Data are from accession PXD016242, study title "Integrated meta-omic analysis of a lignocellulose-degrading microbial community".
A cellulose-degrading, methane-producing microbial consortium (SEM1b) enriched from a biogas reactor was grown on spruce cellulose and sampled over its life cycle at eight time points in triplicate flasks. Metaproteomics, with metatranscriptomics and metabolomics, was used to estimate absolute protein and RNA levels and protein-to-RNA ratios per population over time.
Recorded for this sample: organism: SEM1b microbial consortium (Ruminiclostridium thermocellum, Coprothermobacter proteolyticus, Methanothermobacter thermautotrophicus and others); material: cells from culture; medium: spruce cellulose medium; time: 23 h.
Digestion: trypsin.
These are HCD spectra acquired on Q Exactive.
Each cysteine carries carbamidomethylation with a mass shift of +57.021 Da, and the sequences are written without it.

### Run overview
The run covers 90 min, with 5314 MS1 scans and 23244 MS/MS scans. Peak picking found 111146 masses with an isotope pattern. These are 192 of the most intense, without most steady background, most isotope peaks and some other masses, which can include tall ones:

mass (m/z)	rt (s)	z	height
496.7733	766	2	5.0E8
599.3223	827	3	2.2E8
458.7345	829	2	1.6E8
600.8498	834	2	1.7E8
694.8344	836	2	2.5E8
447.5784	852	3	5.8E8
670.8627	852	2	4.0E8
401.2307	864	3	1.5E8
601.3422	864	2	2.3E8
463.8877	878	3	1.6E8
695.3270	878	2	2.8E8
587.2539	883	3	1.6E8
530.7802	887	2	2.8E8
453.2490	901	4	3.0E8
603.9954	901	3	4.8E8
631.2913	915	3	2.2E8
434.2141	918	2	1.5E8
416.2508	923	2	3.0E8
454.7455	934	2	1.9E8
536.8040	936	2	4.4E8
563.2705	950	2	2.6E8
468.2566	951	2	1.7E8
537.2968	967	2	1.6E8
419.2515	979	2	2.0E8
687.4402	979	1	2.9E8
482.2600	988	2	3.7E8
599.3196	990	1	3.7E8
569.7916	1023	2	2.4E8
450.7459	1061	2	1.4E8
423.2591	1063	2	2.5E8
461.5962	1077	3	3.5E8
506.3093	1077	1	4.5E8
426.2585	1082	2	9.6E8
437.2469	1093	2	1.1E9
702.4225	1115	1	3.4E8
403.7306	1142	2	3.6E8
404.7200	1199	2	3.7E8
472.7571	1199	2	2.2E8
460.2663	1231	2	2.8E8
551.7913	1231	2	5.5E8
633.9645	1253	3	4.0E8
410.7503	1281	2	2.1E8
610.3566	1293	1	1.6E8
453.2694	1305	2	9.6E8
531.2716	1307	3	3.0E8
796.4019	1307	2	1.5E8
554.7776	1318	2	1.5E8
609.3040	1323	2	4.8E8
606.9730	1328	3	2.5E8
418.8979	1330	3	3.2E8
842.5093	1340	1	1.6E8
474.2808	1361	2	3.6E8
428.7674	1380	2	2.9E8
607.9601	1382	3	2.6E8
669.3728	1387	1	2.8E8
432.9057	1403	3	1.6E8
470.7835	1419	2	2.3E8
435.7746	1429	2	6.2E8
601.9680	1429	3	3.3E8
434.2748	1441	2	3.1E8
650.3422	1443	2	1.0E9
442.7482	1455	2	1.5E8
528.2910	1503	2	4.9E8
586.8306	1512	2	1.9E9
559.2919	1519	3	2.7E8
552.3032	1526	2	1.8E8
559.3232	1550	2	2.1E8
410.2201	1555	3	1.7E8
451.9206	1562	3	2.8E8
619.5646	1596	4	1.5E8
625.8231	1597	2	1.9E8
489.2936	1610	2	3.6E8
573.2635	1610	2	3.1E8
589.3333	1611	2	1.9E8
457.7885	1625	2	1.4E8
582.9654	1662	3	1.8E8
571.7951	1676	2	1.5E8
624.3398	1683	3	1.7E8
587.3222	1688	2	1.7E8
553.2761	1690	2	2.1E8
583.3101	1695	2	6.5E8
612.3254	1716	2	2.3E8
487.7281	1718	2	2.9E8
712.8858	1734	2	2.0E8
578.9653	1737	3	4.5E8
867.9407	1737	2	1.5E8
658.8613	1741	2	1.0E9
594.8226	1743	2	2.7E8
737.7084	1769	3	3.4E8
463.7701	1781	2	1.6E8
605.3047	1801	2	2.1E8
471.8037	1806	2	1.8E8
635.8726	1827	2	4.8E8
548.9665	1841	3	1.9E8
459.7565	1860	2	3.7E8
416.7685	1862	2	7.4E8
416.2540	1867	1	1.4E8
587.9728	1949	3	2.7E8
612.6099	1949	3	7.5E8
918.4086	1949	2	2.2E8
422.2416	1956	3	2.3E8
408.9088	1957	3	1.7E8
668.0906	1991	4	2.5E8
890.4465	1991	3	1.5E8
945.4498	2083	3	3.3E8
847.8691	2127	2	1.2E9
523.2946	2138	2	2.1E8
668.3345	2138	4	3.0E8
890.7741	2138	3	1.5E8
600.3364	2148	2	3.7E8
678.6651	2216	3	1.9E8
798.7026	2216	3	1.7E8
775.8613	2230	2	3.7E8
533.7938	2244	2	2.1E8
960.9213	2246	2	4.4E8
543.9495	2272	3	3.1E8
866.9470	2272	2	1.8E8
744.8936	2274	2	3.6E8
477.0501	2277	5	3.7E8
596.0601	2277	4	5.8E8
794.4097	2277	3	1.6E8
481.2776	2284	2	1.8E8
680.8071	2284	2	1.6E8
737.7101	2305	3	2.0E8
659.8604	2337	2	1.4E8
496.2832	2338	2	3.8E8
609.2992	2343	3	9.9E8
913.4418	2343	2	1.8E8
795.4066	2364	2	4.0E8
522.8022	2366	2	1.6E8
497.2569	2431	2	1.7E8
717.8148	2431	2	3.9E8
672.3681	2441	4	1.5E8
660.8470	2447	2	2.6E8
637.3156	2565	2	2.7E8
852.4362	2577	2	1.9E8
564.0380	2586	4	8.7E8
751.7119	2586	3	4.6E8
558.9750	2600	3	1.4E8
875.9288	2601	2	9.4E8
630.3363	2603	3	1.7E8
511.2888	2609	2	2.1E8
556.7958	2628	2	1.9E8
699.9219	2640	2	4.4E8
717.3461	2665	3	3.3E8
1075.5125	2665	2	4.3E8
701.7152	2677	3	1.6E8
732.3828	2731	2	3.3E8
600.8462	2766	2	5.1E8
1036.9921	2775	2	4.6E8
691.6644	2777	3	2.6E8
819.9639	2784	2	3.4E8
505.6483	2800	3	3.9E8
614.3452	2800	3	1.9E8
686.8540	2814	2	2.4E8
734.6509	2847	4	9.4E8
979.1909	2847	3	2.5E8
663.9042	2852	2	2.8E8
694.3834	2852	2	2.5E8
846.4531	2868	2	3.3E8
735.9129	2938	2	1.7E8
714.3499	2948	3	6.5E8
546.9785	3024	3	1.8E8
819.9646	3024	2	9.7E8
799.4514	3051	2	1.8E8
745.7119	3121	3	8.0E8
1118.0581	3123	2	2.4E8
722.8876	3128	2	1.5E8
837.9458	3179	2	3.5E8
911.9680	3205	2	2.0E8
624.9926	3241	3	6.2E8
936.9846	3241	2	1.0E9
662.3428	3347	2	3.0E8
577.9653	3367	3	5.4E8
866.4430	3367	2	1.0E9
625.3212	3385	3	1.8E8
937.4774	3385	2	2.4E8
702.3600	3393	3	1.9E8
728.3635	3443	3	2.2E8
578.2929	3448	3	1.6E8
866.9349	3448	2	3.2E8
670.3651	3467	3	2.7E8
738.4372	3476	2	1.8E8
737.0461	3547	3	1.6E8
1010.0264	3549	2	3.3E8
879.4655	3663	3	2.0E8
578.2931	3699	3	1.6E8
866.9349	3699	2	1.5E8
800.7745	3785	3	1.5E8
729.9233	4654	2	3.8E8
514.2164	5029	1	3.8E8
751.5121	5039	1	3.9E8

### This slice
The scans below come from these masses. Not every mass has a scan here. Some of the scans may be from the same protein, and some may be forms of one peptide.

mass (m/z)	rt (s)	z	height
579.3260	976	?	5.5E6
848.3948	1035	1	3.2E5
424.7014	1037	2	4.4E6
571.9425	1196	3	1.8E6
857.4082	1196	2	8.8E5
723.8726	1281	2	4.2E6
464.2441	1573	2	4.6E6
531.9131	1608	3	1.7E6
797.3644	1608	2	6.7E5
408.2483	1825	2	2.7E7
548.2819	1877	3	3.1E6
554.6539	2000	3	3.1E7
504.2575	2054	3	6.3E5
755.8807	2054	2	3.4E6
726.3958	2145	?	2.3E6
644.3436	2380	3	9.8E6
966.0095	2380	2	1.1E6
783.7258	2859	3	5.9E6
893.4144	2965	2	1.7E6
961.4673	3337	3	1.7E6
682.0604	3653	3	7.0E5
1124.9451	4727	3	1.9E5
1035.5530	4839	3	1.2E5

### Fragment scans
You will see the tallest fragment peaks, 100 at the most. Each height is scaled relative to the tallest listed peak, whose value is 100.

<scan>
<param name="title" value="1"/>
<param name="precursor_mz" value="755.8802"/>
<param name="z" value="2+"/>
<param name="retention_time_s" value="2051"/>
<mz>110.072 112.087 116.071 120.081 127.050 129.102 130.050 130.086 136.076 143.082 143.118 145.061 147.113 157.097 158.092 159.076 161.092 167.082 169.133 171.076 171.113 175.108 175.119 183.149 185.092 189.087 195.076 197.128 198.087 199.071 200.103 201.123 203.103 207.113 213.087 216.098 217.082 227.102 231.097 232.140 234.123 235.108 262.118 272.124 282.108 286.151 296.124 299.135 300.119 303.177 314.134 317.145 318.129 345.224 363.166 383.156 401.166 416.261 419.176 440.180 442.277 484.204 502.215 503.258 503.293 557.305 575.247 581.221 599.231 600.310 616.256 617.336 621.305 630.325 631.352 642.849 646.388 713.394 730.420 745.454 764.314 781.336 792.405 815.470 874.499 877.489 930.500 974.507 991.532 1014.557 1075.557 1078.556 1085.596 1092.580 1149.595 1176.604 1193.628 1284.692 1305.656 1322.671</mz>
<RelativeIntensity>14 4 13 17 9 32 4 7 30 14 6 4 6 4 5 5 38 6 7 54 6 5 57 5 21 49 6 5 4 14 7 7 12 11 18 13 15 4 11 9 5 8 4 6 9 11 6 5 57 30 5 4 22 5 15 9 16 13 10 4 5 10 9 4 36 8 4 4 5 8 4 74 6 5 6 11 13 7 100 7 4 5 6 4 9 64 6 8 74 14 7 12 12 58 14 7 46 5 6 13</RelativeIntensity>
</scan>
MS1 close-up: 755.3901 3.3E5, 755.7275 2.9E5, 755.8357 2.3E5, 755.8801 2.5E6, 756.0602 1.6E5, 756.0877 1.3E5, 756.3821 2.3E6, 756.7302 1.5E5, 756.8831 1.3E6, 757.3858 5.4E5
ID: TSETTNFLNSIQR
Assignment confidence: 0.99
Peak identities:
  730.420 y6
  991.532 y8
  617.336 y5
  877.489 y7
  1092.580 y9
  175.119 y1
  300.119 b3-H2O
  171.076 b2-H2O
  189.087 b2
  1193.628 y10
  161.092 a2
  503.293 y4
  303.177 y2
  318.129 b3
  185.092 internal TT-H2O
  213.087 internal ET-H2O
  120.081 Imm-F
  401.166 b4-H2O
  217.082 internal SE
  363.166 internal TNF
  199.071 internal SE-H2O
  1322.671 y11
  416.261 y3
  216.098 internal TN
  203.103 internal TT
  231.097 internal ET
  286.151 y2-NH3
  419.176 b4
  502.215 b5-H2O
  600.310 y5-NH3
  974.507 y8-NH3
  201.123 internal SI
  1176.604 y10-NH3
  1075.557 y9-NH3
  713.394 y6-NH3
  158.092 y1-NH3
  299.135 internal TTN-H2O
  175.108 internal TT-CO
  234.123 internal NF-CO
  781.336 b7
  262.118 internal NF
  198.087 internal TN-H2O
  112.087 Imm-R-NH3
  616.256 b6-H2O
  764.314 b7-NH3
  317.145 internal TTN

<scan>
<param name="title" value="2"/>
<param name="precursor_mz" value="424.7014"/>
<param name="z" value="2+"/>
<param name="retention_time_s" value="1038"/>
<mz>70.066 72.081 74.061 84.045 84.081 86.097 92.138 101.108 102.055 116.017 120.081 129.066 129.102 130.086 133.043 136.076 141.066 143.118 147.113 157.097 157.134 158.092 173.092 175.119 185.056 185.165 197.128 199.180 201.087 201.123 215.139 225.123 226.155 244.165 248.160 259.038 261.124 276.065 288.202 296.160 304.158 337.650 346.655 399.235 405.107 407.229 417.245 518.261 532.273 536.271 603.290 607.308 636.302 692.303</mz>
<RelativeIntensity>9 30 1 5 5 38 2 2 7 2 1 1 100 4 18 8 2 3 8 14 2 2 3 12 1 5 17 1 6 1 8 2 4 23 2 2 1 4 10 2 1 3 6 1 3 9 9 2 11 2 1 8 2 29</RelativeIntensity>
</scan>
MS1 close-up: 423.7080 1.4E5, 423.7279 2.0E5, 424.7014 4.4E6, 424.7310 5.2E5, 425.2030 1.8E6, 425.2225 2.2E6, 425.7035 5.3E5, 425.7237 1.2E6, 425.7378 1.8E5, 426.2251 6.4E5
ID: GVCDELR
Assignment confidence: 0.98
Peak identities:
  129.102 a2
  86.097 Imm-L/I
  72.081 Imm-V
  692.303 y5
  133.043 Imm-C(cam)
  157.097 b2
  175.119 y1
  532.273 y4
  288.202 y2
  417.245 y3
  102.055 Imm-E
  346.655 y5(2+)
  84.045 Imm-E-H2O
  276.065 internal CD
  405.107 internal CDE
  337.650 y5-H2O(2+)
  158.092 y1-NH3
  399.235 y3-H2O

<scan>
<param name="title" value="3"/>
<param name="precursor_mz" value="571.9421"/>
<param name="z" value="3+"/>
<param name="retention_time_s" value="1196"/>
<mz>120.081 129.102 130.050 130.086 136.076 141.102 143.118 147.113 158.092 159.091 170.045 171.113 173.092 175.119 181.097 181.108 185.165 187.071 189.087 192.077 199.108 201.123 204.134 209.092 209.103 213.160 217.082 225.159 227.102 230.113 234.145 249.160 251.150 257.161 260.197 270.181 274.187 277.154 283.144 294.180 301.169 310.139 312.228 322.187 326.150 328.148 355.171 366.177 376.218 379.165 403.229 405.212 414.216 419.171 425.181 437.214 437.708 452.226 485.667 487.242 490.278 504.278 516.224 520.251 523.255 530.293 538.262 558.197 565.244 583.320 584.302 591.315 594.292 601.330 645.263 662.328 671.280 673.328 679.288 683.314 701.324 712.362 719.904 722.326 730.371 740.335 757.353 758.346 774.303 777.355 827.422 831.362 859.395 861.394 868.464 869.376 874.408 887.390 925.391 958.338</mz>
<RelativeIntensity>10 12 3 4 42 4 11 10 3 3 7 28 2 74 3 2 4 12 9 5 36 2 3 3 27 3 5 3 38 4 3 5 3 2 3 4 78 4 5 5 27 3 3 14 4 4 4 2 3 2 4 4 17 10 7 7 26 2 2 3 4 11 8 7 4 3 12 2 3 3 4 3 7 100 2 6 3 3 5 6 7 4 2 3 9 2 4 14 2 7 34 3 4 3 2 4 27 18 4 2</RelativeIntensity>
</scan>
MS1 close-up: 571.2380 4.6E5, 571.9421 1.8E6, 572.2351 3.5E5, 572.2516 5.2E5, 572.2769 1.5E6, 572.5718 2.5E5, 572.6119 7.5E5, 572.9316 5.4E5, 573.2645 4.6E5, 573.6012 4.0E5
ID: AHIDTYGEPEPTEVR
Assignment confidence: 0.99
Peak identities:
  601.330 y5
  274.187 y2
  175.119 y1
  136.076 Imm-Y
  227.102 internal EP
  199.108 internal PT
  827.422 y7
  171.113 internal PT-CO
  209.103 b2
  301.169 y5(2+)
  887.390 b8
  414.216 y7(2+)
  322.187 b3
  758.346 b7
  538.262 b5
  187.071 internal GE
  504.278 y4
  730.371 y6
  189.087 internal DT-CO
  701.324 b6
  520.251 b5-H2O
  437.214 b4
  683.314 b6-H2O
  217.082 internal DT
  403.229 y3
  405.212 y7-H2O(2+)
  712.362 y6-H2O
  859.395 a8
  584.302 y5-NH3
  328.148 internal EPT
  869.376 b8-H2O
  209.092 internal EP-H2O
  673.328 a6
  158.092 y1-NH3
  583.320 y5-H2O
  251.150 internal HI
  181.097 internal PT-H2O
  310.139 internal EPT-H2O
  257.161 y2-NH3
  366.177 internal HID
  740.335 b7-H2O
  181.108 a2

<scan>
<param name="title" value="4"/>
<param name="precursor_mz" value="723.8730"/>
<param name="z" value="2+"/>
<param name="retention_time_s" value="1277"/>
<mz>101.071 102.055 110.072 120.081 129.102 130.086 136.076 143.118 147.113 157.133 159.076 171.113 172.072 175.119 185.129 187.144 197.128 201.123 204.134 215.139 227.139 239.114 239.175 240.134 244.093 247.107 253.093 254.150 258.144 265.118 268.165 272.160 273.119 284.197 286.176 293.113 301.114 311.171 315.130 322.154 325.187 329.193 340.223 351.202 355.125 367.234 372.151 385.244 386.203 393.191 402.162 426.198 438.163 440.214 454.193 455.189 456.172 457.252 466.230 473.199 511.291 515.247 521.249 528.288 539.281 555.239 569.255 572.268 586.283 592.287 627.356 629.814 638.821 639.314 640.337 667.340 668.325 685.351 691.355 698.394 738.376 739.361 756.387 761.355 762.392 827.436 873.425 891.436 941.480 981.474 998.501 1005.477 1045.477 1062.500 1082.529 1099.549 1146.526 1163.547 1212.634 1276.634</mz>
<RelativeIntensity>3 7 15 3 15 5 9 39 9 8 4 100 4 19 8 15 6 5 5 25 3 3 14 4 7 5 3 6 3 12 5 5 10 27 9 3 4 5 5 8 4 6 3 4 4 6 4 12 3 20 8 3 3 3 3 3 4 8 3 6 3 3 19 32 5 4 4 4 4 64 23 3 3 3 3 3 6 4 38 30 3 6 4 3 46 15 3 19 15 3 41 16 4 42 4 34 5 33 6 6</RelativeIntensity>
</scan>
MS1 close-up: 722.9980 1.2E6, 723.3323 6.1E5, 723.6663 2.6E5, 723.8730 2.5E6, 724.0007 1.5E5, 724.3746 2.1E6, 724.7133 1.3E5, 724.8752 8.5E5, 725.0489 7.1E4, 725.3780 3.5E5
ID: VALTGNEAVAQAM(+15.99)R
Assignment confidence: 0.99
Peak identities:
  171.113 b2
  592.287 y5
  762.392 y7
  1062.500 y10
  998.501 y10-CH4SO
  143.118 a2
  691.355 y6
  1099.549 y11-CH4SO
  1163.547 y11
  528.288 y5-CH4SO
  698.394 y7-CH4SO
  284.197 b3
  215.139 internal LT
  627.356 y6-CH4SO
  393.191 y3
  175.119 y1
  521.249 y4
  891.436 y8
  1005.477 y9
  187.144 internal LT-CO
  941.480 y9-CH4SO
  827.436 y8-CH4SO
  385.244 b4
  273.119 internal TGN
  286.176 internal ALT
  457.252 y4-CH4SO
  185.129 internal AL
  157.133 internal AL-CO
  402.162 internal TGNE
  322.154 y2
  244.093 internal NE
  102.055 Imm-E
  197.128 internal LT-H2O
  668.325 b7-NH3
  1276.634 y12
  1212.634 y12-CH4SO
  367.234 b4-H2O
  329.193 y3-CH4SO
  254.150 internal LTG-H2O
  739.361 b8-NH3
  268.165 internal ALT-H2O
  272.160 internal LTG
  539.281 b6-NH3
  1146.526 y11-NH3
  315.130 internal NEA
  1045.477 y10-NH3
  159.076 internal TG
  172.072 internal GN
  301.114 internal GNE
  685.351 b7
  372.151 internal GNEA
  756.387 b8
  667.340 b7-H2O
  629.814 y12-H2O(2+)
  638.821 y12(2+)
  101.071 Imm-Q
  738.376 b8-H2O
  873.425 y8-H2O
  386.203 internal LTGN

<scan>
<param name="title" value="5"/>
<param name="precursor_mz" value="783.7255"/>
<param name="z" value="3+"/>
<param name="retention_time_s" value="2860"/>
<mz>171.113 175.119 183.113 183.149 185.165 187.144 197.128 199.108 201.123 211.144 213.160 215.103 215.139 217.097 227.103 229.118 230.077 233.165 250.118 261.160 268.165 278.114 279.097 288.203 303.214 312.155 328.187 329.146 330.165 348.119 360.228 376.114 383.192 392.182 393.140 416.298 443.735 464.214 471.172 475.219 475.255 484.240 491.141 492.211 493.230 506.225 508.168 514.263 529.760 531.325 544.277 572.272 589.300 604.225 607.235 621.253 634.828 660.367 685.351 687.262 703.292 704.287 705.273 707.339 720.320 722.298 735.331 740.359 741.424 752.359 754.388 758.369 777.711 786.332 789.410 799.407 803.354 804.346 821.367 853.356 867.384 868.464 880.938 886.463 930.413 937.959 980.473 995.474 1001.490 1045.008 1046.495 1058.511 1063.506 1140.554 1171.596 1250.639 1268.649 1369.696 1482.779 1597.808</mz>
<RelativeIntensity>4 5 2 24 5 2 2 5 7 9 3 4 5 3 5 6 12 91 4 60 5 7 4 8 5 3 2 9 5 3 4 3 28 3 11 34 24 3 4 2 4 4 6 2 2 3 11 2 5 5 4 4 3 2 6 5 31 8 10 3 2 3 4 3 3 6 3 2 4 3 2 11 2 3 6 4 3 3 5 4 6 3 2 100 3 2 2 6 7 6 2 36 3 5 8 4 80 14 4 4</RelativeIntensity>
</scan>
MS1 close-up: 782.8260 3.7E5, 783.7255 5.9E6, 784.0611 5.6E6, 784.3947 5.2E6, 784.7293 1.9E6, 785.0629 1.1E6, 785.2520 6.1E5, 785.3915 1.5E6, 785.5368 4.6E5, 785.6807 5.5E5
ID: FLVDNYDLTPIGDPEEDIRK
Assignment confidence: 0.99
Peak identities:
  886.463 y7
  233.165 a2
  1268.649 y11
  261.160 b2
  1058.511 y9
  416.298 y3
  634.828 y11(2+)
  383.192 internal PIGD
  183.149 internal PI-CO
  443.735 y7(2+)
  1369.696 y12
  230.077 internal DN
  393.140 internal DNY
  508.168 internal DNYD
  685.351 y12(2+)
  211.144 internal PI
  329.146 internal VDN
  1171.596 y10
  660.367 y5
  1001.490 y8
  201.123 internal DL-CO
  278.114 internal NY
  229.118 internal DL
  1045.008 y18(2+)
  867.384 b7
  995.474 y17(2+)
  789.410 y6
  330.165 internal DLT
  531.325 y4
  303.214 y2
  199.108 internal TP
  215.139 internal LT
  185.165 internal LV-CO
  268.165 internal PIG
  227.103 internal PE
  529.760 y9(2+)
  572.272 b5-NH3
  250.118 internal NY-CO
  279.097 internal YD
  1250.639 y11-H2O
  1482.779 y13
  475.255 b4
  215.103 internal VD
  1597.808 y14
  360.228 b3
  799.407 y14(2+)
  471.172 internal DPEE
  171.113 internal IG
  1063.506 b9-H2O
  752.359 b6
  213.160 internal LV
  312.155 internal DLT-H2O
  735.331 b6-NH3
  392.182 internal YDL
  506.225 internal NYDL
  589.300 b5
  328.187 internal LVD
  937.959 y16(2+)
  740.359 internal PEEDIR
  493.230 internal YDLT
  514.263 internal EDIR
  880.938 y15(2+)
  187.144 internal LT-CO
  492.211 internal VDNY
  980.473 b8
  197.128 internal LT-H2O

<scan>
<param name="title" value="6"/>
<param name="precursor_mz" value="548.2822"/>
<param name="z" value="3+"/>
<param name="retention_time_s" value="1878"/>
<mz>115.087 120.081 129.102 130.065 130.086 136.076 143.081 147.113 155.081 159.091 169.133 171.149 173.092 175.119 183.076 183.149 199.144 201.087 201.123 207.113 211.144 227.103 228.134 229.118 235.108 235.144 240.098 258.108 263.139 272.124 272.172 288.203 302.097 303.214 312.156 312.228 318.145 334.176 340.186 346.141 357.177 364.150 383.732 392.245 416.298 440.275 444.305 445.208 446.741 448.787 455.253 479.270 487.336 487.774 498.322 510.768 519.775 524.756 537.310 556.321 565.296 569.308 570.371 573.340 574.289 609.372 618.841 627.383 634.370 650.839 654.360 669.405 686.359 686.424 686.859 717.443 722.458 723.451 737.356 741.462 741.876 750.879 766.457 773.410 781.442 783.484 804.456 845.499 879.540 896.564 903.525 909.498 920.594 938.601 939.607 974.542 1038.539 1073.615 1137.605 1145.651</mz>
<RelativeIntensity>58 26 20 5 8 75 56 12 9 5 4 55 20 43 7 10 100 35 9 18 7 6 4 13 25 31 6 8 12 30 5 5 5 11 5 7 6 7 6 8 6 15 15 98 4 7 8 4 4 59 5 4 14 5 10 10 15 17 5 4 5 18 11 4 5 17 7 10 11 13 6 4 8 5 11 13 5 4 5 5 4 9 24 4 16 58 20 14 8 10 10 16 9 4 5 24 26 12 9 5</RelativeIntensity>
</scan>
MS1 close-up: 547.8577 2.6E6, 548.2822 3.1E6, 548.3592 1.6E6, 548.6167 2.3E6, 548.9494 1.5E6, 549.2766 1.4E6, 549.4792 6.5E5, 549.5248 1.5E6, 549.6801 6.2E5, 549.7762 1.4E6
ID: AAEAYVEQFM(+15.99)ALRK
Assignment confidence: 0.99
Peak identities:
  136.076 Imm-Y
  115.087 a2
  143.081 b2
  272.124 b3
  120.081 Imm-F
  1038.539 y8
  974.542 y8-CH4SO
  129.102 y1-H2O
  569.308 y9(2+)
  909.498 y7
  781.442 y6
  364.150 internal EAY
  519.775 y8(2+)
  487.336 y4
  845.499 y7-CH4SO
  650.839 y10(2+)
  717.443 y6-CH4SO
  147.113 y1
  1073.615 y9-CH4SO
  634.370 y5
  303.214 y2
  570.371 y5-CH4SO
  686.859 y11(2+) 13C
  510.768 y8-H2O(2+)
  1137.605 y9
  750.879 y12(2+)
  346.141 internal EAY-H2O
  686.359 y11(2+)
  130.086 y1-NH3
  334.176 internal AYV
  618.841 y10-CH4SO(2+)
  357.177 internal VEQ
  654.360 y11-CH4SO(2+)
  455.253 y7(2+)
  487.774 y8-CH4SO(2+)
  537.310 y9-CH4SO(2+)
  416.298 y3
  741.876 y12-H2O(2+)
  446.741 y7-NH3(2+)

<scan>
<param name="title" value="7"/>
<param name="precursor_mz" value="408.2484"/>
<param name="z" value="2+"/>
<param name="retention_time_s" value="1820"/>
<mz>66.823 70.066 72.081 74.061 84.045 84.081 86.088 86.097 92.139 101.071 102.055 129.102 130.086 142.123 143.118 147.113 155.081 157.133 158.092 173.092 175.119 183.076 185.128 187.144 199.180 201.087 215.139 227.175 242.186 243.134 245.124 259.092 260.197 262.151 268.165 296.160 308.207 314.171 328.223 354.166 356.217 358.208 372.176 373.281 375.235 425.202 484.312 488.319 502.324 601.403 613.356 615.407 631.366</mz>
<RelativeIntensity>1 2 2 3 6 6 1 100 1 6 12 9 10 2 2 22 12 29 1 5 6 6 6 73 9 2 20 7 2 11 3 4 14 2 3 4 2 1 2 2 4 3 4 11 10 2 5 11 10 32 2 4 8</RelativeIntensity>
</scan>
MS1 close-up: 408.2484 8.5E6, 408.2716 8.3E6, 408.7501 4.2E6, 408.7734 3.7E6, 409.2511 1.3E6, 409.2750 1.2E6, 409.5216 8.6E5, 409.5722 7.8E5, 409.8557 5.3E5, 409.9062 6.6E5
ID: EAIEILK
Assignment confidence: 0.65
Other contenders: ALEELLK (0.15)
The evidence is split between these peptides.
Peak identities (top candidate):
  86.097 Imm-L/I
  157.133 internal AI-CO
  147.113 y1
  215.139 internal IE-CO
  260.197 y2
  102.055 a1
  243.134 internal IE
  373.281 y3
  502.324 y4
  130.086 y1-NH3
  199.180 internal IL-CO
  129.102 y1-H2O
  227.175 internal IL
  84.045 Imm-E-H2O
  185.128 internal AI
  84.081 Imm-K-NH3
  183.076 b2-H2O
  173.092 a2
  484.312 y4-H2O
  296.160 b3-H2O
  356.217 internal IEI
  615.407 y5
  242.186 y2-H2O
  425.202 b4-H2O
  308.207 y5(2+)
  201.087 b2
  314.171 b3

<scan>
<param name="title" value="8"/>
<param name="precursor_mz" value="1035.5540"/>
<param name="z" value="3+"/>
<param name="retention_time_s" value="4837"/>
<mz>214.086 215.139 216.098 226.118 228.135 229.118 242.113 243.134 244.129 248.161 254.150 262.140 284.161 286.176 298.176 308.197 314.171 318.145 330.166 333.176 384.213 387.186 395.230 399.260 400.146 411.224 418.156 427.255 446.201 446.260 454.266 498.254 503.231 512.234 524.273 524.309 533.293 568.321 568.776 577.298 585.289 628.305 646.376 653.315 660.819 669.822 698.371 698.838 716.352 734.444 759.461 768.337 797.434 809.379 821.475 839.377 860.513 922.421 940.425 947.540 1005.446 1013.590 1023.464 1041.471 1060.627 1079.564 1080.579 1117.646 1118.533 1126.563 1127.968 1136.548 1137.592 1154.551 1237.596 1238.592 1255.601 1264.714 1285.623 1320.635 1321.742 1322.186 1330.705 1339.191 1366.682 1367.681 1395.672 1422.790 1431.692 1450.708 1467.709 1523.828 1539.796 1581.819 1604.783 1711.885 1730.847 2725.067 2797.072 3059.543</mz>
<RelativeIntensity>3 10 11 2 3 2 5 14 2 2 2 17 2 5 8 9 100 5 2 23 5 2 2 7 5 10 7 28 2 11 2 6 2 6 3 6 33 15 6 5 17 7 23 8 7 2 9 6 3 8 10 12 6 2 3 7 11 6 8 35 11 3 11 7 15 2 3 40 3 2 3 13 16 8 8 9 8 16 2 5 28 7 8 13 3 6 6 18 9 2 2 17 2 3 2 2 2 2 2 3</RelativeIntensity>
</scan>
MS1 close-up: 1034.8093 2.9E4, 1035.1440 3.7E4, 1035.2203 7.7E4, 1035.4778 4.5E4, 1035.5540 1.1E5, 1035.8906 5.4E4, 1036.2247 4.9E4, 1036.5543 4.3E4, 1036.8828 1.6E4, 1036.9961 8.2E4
ID: ALELPPLSEEDATTLTTGFGLSTILSLADK picked at isotope +1
Assignment confidence: 0.99
Peak identities:
  314.171 b3
  1117.646 y11
  947.540 y9
  533.293 y5
  1321.742 y13
  427.255 b4
  333.176 y3
  646.376 y6
  1422.790 y14
  1523.828 y15
  262.140 y2
  1264.714 y12
  1060.627 y10
  243.134 internal LE
  1339.191 y26(2+)
  860.513 y8
  446.260 y4
  759.461 y7
  215.139 internal TL
  308.197 internal LPP
  298.176 internal PLS
  734.444 b7
  653.315 internal PPLSEE
  399.260 a4
  1367.681 b13 13C
  524.309 b5
  286.176 a3
  1366.682 b13
  821.475 b8
  524.273 internal PPLSE
  387.186 internal SLAD
  1467.709 b14
  1079.564 b10
  330.166 internal LSE
  395.230 internal PPLS
  244.129 y2-H2O

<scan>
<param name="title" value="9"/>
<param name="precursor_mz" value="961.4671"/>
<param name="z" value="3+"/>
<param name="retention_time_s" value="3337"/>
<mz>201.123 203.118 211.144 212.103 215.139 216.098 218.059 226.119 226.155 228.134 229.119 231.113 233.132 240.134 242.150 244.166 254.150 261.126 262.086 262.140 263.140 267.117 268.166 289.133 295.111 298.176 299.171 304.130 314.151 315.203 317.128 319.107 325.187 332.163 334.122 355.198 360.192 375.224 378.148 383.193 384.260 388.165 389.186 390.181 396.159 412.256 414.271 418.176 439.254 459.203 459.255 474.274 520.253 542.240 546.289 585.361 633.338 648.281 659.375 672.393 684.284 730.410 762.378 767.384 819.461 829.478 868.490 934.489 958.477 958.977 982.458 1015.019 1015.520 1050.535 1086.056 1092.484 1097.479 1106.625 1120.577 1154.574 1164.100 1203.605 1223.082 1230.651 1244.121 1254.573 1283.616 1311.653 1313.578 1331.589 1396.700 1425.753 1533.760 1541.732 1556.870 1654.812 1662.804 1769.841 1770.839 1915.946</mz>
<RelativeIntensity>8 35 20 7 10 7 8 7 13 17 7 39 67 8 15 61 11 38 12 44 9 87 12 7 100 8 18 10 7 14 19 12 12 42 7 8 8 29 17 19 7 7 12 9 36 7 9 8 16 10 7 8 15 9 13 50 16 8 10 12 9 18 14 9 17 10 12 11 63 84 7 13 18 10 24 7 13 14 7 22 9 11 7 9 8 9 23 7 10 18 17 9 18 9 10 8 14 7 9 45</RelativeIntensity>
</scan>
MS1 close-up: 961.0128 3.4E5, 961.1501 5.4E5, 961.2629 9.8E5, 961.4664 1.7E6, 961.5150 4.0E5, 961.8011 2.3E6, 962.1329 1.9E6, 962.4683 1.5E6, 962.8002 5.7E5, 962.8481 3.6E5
ID: M(+15.99)FTCGVAALPGVEHLEGYDFSPLIDK
Assignment confidence: 0.99
Peak identities:
  295.111 b2
  267.117 a2
  958.977 y17(2+) 13C
  958.477 y17(2+)
  585.361 y5
  1915.946 y17
  262.140 y2
  332.163 b3-CH4SO
  231.113 b2-CH4SO
  396.159 b3
  375.224 y3
  1086.056 y20(2+)
  1283.616 y11
  1154.574 y10
  317.128 internal CGV
  383.193 internal PGVE
  1015.520 y18(2+) 13C
  1533.760 y13
  299.171 internal GVAA
  378.148 b3-H2O
  819.461 y7
  1396.700 y12
  228.134 internal GVA
  633.338 internal PGVEHL
  439.254 internal PLID
  520.253 internal PGVEH
  242.150 internal VAA
  1662.804 y14
  1015.019 y18(2+)
  268.166 internal LPG
  672.393 y6
  319.107 internal TCG
  934.489 y8
  254.150 internal PGV
  1050.535 y19(2+)
  1164.100 y22(2+)
  767.384 y13(2+)
  1254.573 b23(2+)
  648.281 b6-CH4SO
  1244.121 y23(2+)
  298.176 internal SPL
  418.176 internal TCGV
  388.165 internal CGVA

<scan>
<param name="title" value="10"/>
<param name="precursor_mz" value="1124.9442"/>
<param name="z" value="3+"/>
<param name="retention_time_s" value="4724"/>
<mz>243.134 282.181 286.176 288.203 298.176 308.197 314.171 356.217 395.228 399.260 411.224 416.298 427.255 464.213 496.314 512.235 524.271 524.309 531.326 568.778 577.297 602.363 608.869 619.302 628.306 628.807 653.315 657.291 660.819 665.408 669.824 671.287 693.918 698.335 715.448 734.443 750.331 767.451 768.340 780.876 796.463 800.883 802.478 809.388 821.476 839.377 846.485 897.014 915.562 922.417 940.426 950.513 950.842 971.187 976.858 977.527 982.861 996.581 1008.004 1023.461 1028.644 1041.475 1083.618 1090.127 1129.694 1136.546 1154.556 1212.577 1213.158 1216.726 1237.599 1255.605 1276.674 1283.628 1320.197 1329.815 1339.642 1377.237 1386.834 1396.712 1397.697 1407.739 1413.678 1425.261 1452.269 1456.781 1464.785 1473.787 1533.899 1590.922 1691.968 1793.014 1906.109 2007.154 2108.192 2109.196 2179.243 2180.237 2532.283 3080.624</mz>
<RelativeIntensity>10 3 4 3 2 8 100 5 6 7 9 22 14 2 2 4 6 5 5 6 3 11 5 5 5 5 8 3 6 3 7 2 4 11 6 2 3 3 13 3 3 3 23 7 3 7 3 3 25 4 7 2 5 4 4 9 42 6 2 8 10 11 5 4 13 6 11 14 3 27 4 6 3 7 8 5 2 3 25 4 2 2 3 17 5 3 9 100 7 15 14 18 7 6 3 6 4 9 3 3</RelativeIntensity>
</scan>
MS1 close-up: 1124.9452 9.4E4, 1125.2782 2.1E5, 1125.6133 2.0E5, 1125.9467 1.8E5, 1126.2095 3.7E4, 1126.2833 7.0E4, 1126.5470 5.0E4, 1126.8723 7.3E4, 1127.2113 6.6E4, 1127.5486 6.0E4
ID: ALELPPLSEEDATTLTTGFGLSTILSLADKIR
Assignment confidence: 0.99
Peak identities:
  1473.787 y28(2+)
  314.171 b3
  1216.726 y11
  915.562 y8
  1386.834 y13
  802.478 y7
  416.298 y3
  1793.014 y17
  1425.261 y27(2+)
  1590.922 y15
  427.255 b4
  1691.968 y16
  1129.694 y10
  602.363 y5
  243.134 internal LE
  1028.644 y9
  1464.785 y28-H2O(2+)
  2180.237 y21 13C
  653.315 internal PPLSEE
  308.197 internal LPP
  1320.197 y25(2+)
  1533.899 y14
  1906.109 y18
  399.260 a4
  2007.154 y19
  715.448 y6
  524.271 internal PPLSE
  2109.196 y20 13C
  395.228 internal PPLS
  1329.815 y12
  531.326 y4
  608.869 y11(2+)
  524.309 b5
  356.217 internal LEL
  1090.127 y21(2+)
  2179.243 y21
  693.918 y13(2+)
  286.176 a3
  1276.674 y24(2+)
  665.408 y12(2+)
  288.203 y2
  2108.192 y20
  846.485 y16(2+)
  767.451 y14(2+)
  897.014 y17(2+)
  821.476 b8
  496.314 a5
  734.443 b7
  671.287 internal PLSEED
  298.176 internal PLS
  950.513 b9

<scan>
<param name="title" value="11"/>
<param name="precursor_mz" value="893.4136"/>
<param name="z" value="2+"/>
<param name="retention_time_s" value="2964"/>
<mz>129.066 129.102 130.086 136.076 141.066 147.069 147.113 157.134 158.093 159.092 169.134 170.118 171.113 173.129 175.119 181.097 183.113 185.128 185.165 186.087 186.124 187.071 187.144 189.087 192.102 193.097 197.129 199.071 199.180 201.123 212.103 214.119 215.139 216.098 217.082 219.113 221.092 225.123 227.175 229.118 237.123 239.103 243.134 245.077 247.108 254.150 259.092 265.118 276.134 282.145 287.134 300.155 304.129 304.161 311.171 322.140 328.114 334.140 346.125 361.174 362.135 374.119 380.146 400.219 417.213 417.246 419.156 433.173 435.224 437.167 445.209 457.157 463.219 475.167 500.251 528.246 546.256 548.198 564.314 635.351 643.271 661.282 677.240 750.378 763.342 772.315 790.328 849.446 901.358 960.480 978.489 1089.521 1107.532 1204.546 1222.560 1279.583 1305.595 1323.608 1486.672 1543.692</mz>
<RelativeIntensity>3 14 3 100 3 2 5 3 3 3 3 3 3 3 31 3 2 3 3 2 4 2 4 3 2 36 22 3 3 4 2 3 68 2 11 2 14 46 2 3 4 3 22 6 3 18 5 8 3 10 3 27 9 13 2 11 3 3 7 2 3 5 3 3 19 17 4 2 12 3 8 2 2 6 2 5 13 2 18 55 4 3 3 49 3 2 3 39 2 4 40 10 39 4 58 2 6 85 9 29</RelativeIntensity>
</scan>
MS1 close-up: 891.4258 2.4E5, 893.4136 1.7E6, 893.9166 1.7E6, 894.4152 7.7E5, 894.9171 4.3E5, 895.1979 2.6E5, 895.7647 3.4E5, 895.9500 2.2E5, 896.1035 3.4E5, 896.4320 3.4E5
ID: ELGYTDEEVDAFLER
Assignment confidence: 0.99
Peak identities:
  136.076 Imm-Y
  1323.608 y11
  215.139 a2
  1222.560 y10
  635.351 y5
  750.378 y6
  225.123 b2-H2O
  978.489 y8
  849.446 y7
  1107.532 y9
  193.097 internal GY-CO
  175.119 y1
  1543.692 y13
  300.155 b3
  243.134 b2
  564.314 y4
  417.246 y3
  221.092 internal GY
  546.256 b5-H2O
  304.161 y2
  435.224 a4
  322.140 internal GYT
  217.082 internal TD
  282.145 b3-H2O
  1089.521 y9-H2O
  1486.672 y12
  304.129 internal GYT-H2O
  445.209 b4-H2O
  265.118 internal YT
  346.125 internal TDE
  475.167 internal TDEE
  1305.595 y11-H2O
  245.077 internal DE
  259.092 internal EE
  374.119 internal DEE
  201.123 internal EV-CO
  960.480 y8-H2O
  237.123 internal YT-CO
  1204.546 y10-H2O
  400.219 y3-NH3
  247.108 internal YT-H2O
  199.071 internal TD-H2O
  328.114 internal TDE-H2O
  171.113 internal LG
  229.118 internal EV
  661.282 b6-H2O
  362.135 internal YTD-H2O
  437.167 internal GYTD
  287.134 y2-NH3
  334.140 internal DAF
  189.087 internal TD-CO
  158.093 y1-NH3
  790.328 b7-H2O
  763.342 y13-H2O(2+)
  380.146 internal YTD
  463.219 b4
  187.071 internal DA
  219.113 internal AF

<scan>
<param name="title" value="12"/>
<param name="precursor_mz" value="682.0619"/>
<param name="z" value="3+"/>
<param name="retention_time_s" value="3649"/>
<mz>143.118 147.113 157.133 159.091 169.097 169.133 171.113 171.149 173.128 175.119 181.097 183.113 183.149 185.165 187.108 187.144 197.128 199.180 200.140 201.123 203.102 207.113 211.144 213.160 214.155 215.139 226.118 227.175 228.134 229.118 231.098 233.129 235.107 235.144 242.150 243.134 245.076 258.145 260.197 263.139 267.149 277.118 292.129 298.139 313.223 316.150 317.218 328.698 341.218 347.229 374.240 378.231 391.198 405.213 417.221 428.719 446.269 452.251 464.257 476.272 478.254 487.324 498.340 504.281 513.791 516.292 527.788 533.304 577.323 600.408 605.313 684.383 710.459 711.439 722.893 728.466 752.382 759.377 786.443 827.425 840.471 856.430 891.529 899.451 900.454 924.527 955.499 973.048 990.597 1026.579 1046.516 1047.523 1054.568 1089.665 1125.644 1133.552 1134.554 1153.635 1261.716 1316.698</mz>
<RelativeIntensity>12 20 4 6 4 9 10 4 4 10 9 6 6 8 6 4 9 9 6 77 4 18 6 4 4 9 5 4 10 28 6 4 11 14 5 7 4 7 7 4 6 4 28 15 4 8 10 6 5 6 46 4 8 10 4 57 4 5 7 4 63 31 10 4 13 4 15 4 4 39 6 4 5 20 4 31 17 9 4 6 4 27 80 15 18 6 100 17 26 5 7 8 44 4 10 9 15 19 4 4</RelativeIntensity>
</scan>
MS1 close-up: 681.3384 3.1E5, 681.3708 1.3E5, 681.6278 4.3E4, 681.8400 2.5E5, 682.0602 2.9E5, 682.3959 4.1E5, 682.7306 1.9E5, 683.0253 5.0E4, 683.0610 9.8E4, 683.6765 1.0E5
ID: VPYRGPLGDVVFQLIGGVR picked at isotope +2
Assignment confidence: 0.55
Peak identities:
  955.499 b9
  478.254 b9(2+)
  1054.568 b10
  1153.635 b11
  527.788 b10(2+)
  175.119 y1
  228.134 internal IGG
  1125.644 a11
  197.128 b2
  169.133 a2
  341.218 internal LIGG
  1026.579 a10
  840.471 b8
  577.323 b11(2+)
  684.383 internal PYRGPL
  516.292 b4

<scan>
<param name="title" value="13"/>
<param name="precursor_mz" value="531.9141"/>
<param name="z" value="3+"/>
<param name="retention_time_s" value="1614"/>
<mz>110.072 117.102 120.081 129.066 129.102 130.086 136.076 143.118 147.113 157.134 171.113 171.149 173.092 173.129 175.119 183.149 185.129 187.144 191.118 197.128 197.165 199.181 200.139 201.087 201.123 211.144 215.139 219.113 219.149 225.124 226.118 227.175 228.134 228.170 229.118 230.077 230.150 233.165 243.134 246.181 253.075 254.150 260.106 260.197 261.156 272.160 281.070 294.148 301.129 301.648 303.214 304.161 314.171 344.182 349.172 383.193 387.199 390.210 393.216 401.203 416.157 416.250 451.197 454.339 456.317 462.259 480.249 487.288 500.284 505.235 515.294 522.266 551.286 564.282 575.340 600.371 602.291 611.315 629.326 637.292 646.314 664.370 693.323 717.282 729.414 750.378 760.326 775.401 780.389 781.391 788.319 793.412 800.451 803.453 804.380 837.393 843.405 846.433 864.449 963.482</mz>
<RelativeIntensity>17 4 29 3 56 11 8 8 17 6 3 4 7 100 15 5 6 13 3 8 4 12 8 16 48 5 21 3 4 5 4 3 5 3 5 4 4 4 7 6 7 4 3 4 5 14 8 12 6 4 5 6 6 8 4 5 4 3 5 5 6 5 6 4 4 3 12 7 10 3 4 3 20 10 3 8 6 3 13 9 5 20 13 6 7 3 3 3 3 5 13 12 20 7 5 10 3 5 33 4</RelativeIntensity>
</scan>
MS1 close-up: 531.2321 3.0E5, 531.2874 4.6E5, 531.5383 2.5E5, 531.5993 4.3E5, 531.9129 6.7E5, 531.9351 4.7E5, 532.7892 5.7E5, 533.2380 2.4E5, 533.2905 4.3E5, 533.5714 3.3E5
ID: YHDVSDALELM(+15.99)ER
Assignment confidence: 0.90
Peak identities:
  110.072 Imm-H
  175.119 y1
  788.319 b7
  693.323 y5
  629.326 y5-CH4SO
  564.282 y4
  500.284 y4-CH4SO
  136.076 Imm-Y
  717.282 b6
  304.161 y2
  301.129 b2
  416.157 b3
  451.197 y3
  387.199 y3-CH4SO
  760.326 a7

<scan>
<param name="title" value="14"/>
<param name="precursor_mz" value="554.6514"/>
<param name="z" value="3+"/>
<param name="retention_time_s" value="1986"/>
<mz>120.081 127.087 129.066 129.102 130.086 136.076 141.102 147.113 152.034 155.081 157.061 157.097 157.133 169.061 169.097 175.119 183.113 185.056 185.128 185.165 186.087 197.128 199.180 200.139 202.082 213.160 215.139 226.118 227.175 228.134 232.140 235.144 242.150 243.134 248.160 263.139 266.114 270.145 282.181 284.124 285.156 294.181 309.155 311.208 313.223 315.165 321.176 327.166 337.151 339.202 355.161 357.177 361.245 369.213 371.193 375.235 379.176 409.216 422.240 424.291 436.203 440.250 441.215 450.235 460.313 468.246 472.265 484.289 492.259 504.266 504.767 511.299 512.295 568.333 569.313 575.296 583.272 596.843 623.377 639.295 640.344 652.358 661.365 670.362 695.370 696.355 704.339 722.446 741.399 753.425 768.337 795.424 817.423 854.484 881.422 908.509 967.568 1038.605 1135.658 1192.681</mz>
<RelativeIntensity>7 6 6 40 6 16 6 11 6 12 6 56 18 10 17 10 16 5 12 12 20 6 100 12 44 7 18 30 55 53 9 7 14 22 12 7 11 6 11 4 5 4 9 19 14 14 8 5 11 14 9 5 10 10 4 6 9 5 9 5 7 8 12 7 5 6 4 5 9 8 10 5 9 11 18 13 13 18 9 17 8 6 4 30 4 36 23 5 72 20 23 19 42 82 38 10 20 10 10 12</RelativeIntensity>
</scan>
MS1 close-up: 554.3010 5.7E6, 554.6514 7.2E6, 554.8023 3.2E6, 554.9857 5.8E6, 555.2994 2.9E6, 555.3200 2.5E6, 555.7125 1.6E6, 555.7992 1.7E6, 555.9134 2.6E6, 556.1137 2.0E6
ID: VGALEGPAIIATGHSLR
Assignment confidence: 0.99
Peak identities:
  854.484 y8
  741.399 y7
  157.097 b2
  228.134 b3
  129.102 a2
  670.362 y6
  226.118 internal GPA
  753.425 y15(2+)
  967.568 y9
  596.843 y12(2+)
  569.313 y5
  339.202 internal GPAI
  242.150 internal GAL
  1192.681 y12
  200.139 a3
  568.333 y11(2+)
  282.181 internal PAI
  266.114 internal EGP-H2O
  1038.605 y10
  175.119 y1
  1135.658 y11
  512.295 y4
  355.161 internal EGPA
  375.235 y3
  652.358 y6-H2O
  484.289 y9(2+)
  284.124 internal EGP
  695.370 b8
  661.365 y13(2+)
  371.193 internal GALE
Likely interfering peptide: LILEM(+15.99)IM(+15.99)GR/2 at m/z 554.30, with b2 227.175, y2 232.140, y3 379.176, y4 492.259, y5 639.295, y6 768.337, y7 881.422

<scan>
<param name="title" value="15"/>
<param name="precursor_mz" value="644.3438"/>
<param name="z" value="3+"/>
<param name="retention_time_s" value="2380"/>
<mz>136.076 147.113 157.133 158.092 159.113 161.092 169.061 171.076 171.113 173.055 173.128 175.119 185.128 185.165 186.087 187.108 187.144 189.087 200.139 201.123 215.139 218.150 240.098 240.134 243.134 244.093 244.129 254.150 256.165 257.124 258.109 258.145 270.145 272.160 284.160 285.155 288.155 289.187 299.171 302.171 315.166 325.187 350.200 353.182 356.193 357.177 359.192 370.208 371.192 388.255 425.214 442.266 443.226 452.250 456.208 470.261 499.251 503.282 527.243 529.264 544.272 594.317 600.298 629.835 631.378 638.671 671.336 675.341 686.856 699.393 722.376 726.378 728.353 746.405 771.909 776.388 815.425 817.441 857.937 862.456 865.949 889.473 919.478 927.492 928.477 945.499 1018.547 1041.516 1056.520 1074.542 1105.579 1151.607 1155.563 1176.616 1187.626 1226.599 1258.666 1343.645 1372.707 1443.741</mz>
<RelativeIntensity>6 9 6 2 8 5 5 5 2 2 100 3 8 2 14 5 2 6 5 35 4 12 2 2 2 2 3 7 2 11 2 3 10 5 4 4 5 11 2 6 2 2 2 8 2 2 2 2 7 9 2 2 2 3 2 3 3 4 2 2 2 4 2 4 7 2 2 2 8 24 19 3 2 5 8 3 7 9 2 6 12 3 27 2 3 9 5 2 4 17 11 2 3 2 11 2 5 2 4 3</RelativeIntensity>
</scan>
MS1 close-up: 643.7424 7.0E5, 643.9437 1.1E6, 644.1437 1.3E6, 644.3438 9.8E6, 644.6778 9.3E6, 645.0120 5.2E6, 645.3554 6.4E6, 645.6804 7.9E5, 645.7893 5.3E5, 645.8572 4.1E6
ID: SLTSVANALEQADKDVAAK
Assignment confidence: 0.99
Peak identities:
  173.128 a2
  201.123 b2
  722.376 y14(2+)
  1074.542 y10
  186.087 internal AN
  218.150 y2
  865.949 y17(2+)
  1187.626 y11
  257.124 internal ANA
  289.187 y3
  270.145 internal TSV-H2O
  945.499 y9
  388.255 y4
  817.441 y8
  147.113 y1
  159.113 internal SV-CO
  771.909 y15(2+)
  686.856 y13(2+)
  185.128 internal AL
  815.425 y16(2+)
  371.192 b4-H2O
  631.378 y6
  189.087 internal TS
  302.171 b3
  157.133 internal AL-CO
  187.108 internal SV
  746.405 y7
  1258.666 y12
  200.139 y2-H2O
  272.160 y3-NH3
  161.092 internal TS-CO
  171.076 internal TS-H2O
  288.155 internal TSV
  503.282 y5
  594.317 y11(2+)
  1372.707 y13
  629.835 y12(2+)
  284.160 b3-H2O
  215.139 internal LT
  285.155 internal VAN
  1443.741 y14
  928.477 y9-NH3
  258.145 internal SVA
  244.129 internal DK
  726.378 b8-H2O
  470.261 b5-H2O
  158.092 internal AN-CO
  240.134 internal SVA-H2O
  356.193 internal VANA
  443.226 internal QADK
  299.171 internal NAL
  171.113 internal VA
  638.671 precursor-NH3(3+)
  529.264 y10-NH3(2+)
  357.177 internal DVAA
  240.098 internal EQ-H2O
  370.208 internal ANAL
  243.134 internal LE
  359.192 internal TSVA
  187.144 internal LT-CO
  258.109 internal EQ
  315.166 internal ADK
  927.492 y9-H2O

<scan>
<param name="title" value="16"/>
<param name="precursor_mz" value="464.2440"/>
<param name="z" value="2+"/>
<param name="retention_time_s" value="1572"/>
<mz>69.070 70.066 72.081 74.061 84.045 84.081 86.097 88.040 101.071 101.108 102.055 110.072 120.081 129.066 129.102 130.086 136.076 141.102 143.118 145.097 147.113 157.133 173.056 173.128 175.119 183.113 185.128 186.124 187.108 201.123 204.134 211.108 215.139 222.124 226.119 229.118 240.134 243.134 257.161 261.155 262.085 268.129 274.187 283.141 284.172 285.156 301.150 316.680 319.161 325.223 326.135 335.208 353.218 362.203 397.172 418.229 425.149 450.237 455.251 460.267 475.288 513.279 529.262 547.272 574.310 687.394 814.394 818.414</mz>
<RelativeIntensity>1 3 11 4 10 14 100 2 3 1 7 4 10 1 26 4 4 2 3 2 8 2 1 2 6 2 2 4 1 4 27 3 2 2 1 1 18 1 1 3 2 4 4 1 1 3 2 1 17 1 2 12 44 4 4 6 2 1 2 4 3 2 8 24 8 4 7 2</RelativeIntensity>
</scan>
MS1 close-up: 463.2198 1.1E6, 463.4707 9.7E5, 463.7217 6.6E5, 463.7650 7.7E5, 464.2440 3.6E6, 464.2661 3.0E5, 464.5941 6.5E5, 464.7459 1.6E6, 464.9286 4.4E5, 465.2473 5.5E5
ID: no confident match

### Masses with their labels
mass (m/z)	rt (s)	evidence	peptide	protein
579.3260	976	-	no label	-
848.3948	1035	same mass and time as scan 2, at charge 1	GVCDELR	porA
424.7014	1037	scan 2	GVCDELR	porA
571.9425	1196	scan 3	AHIDTYGEPEPTEVR	hcp
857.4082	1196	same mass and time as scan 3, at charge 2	AHIDTYGEPEPTEVR	hcp
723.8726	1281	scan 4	VALTGNEAVAQAM(+15.99)R	porA
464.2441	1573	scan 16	no label	-
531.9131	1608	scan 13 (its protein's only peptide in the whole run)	YHDVSDALELM(+15.99)ER	guaB (rests on one peptide)
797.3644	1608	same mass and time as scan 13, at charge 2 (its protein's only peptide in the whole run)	YHDVSDALELM(+15.99)ER	guaB (rests on one peptide)
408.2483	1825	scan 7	EAIEILK (uncertain)	-
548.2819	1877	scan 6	AAEAYVEQFM(+15.99)ALRK	ESAT-6-like protein (A3DD43)
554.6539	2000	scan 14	VGALEGPAIIATGHSLR	hcp
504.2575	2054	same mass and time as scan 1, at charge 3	TSETTNFLNSIQR	ESAT-6-like protein (A3DD43)
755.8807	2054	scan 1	TSETTNFLNSIQR	ESAT-6-like protein (A3DD43)
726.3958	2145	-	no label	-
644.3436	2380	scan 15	SLTSVANALEQADKDVAAK	ESAT-6-like protein (A3DD43)
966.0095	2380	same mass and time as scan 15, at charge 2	SLTSVANALEQADKDVAAK	ESAT-6-like protein (A3DD43)
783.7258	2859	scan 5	FLVDNYDLTPIGDPEEDIRK	hcp
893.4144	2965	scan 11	ELGYTDEEVDAFLER	hcp
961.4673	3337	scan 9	M(+15.99)FTCGVAALPGVEHLEGYDFSPLIDK	hcp
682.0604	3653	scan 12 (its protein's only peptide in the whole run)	VPYRGPLGDVVFQLIGGVR picked at isotope +2 (uncertain)	guaB, if the peptide is right (rests on one peptide)
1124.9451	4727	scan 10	ALELPPLSEEDATTLTTGFGLSTILSLADKIR	hcp
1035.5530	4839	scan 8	ALELPPLSEEDATTLTTGFGLSTILSLADK picked at isotope +1	hcp

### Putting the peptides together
- Scans 1, 6 and 15: 3 peptides of ESAT-6-like protein (Cthe_0637, A3DD43, Acetivibrio thermocellus). These scans cover residues 23-35, 48-61 and 77-95 of its 100 residues.
- Scans 2 and 4: 2 peptides of Pyruvate synthase subunit PorA (porA, F4LRY4, Tepidanaerobacter acetatoxydans). These scans cover residues 5-18 and 278-284 of its 393 residues.
- Scans 3, 5, 8, 9, 10, 11 and 14: 7 peptides of Hydroxylamine reductase (hcp, O27502, Methanothermobacter thermautotrophicus). These scans cover residues 50-64, 101-132, 209-266 and 405-424 of its 427 residues.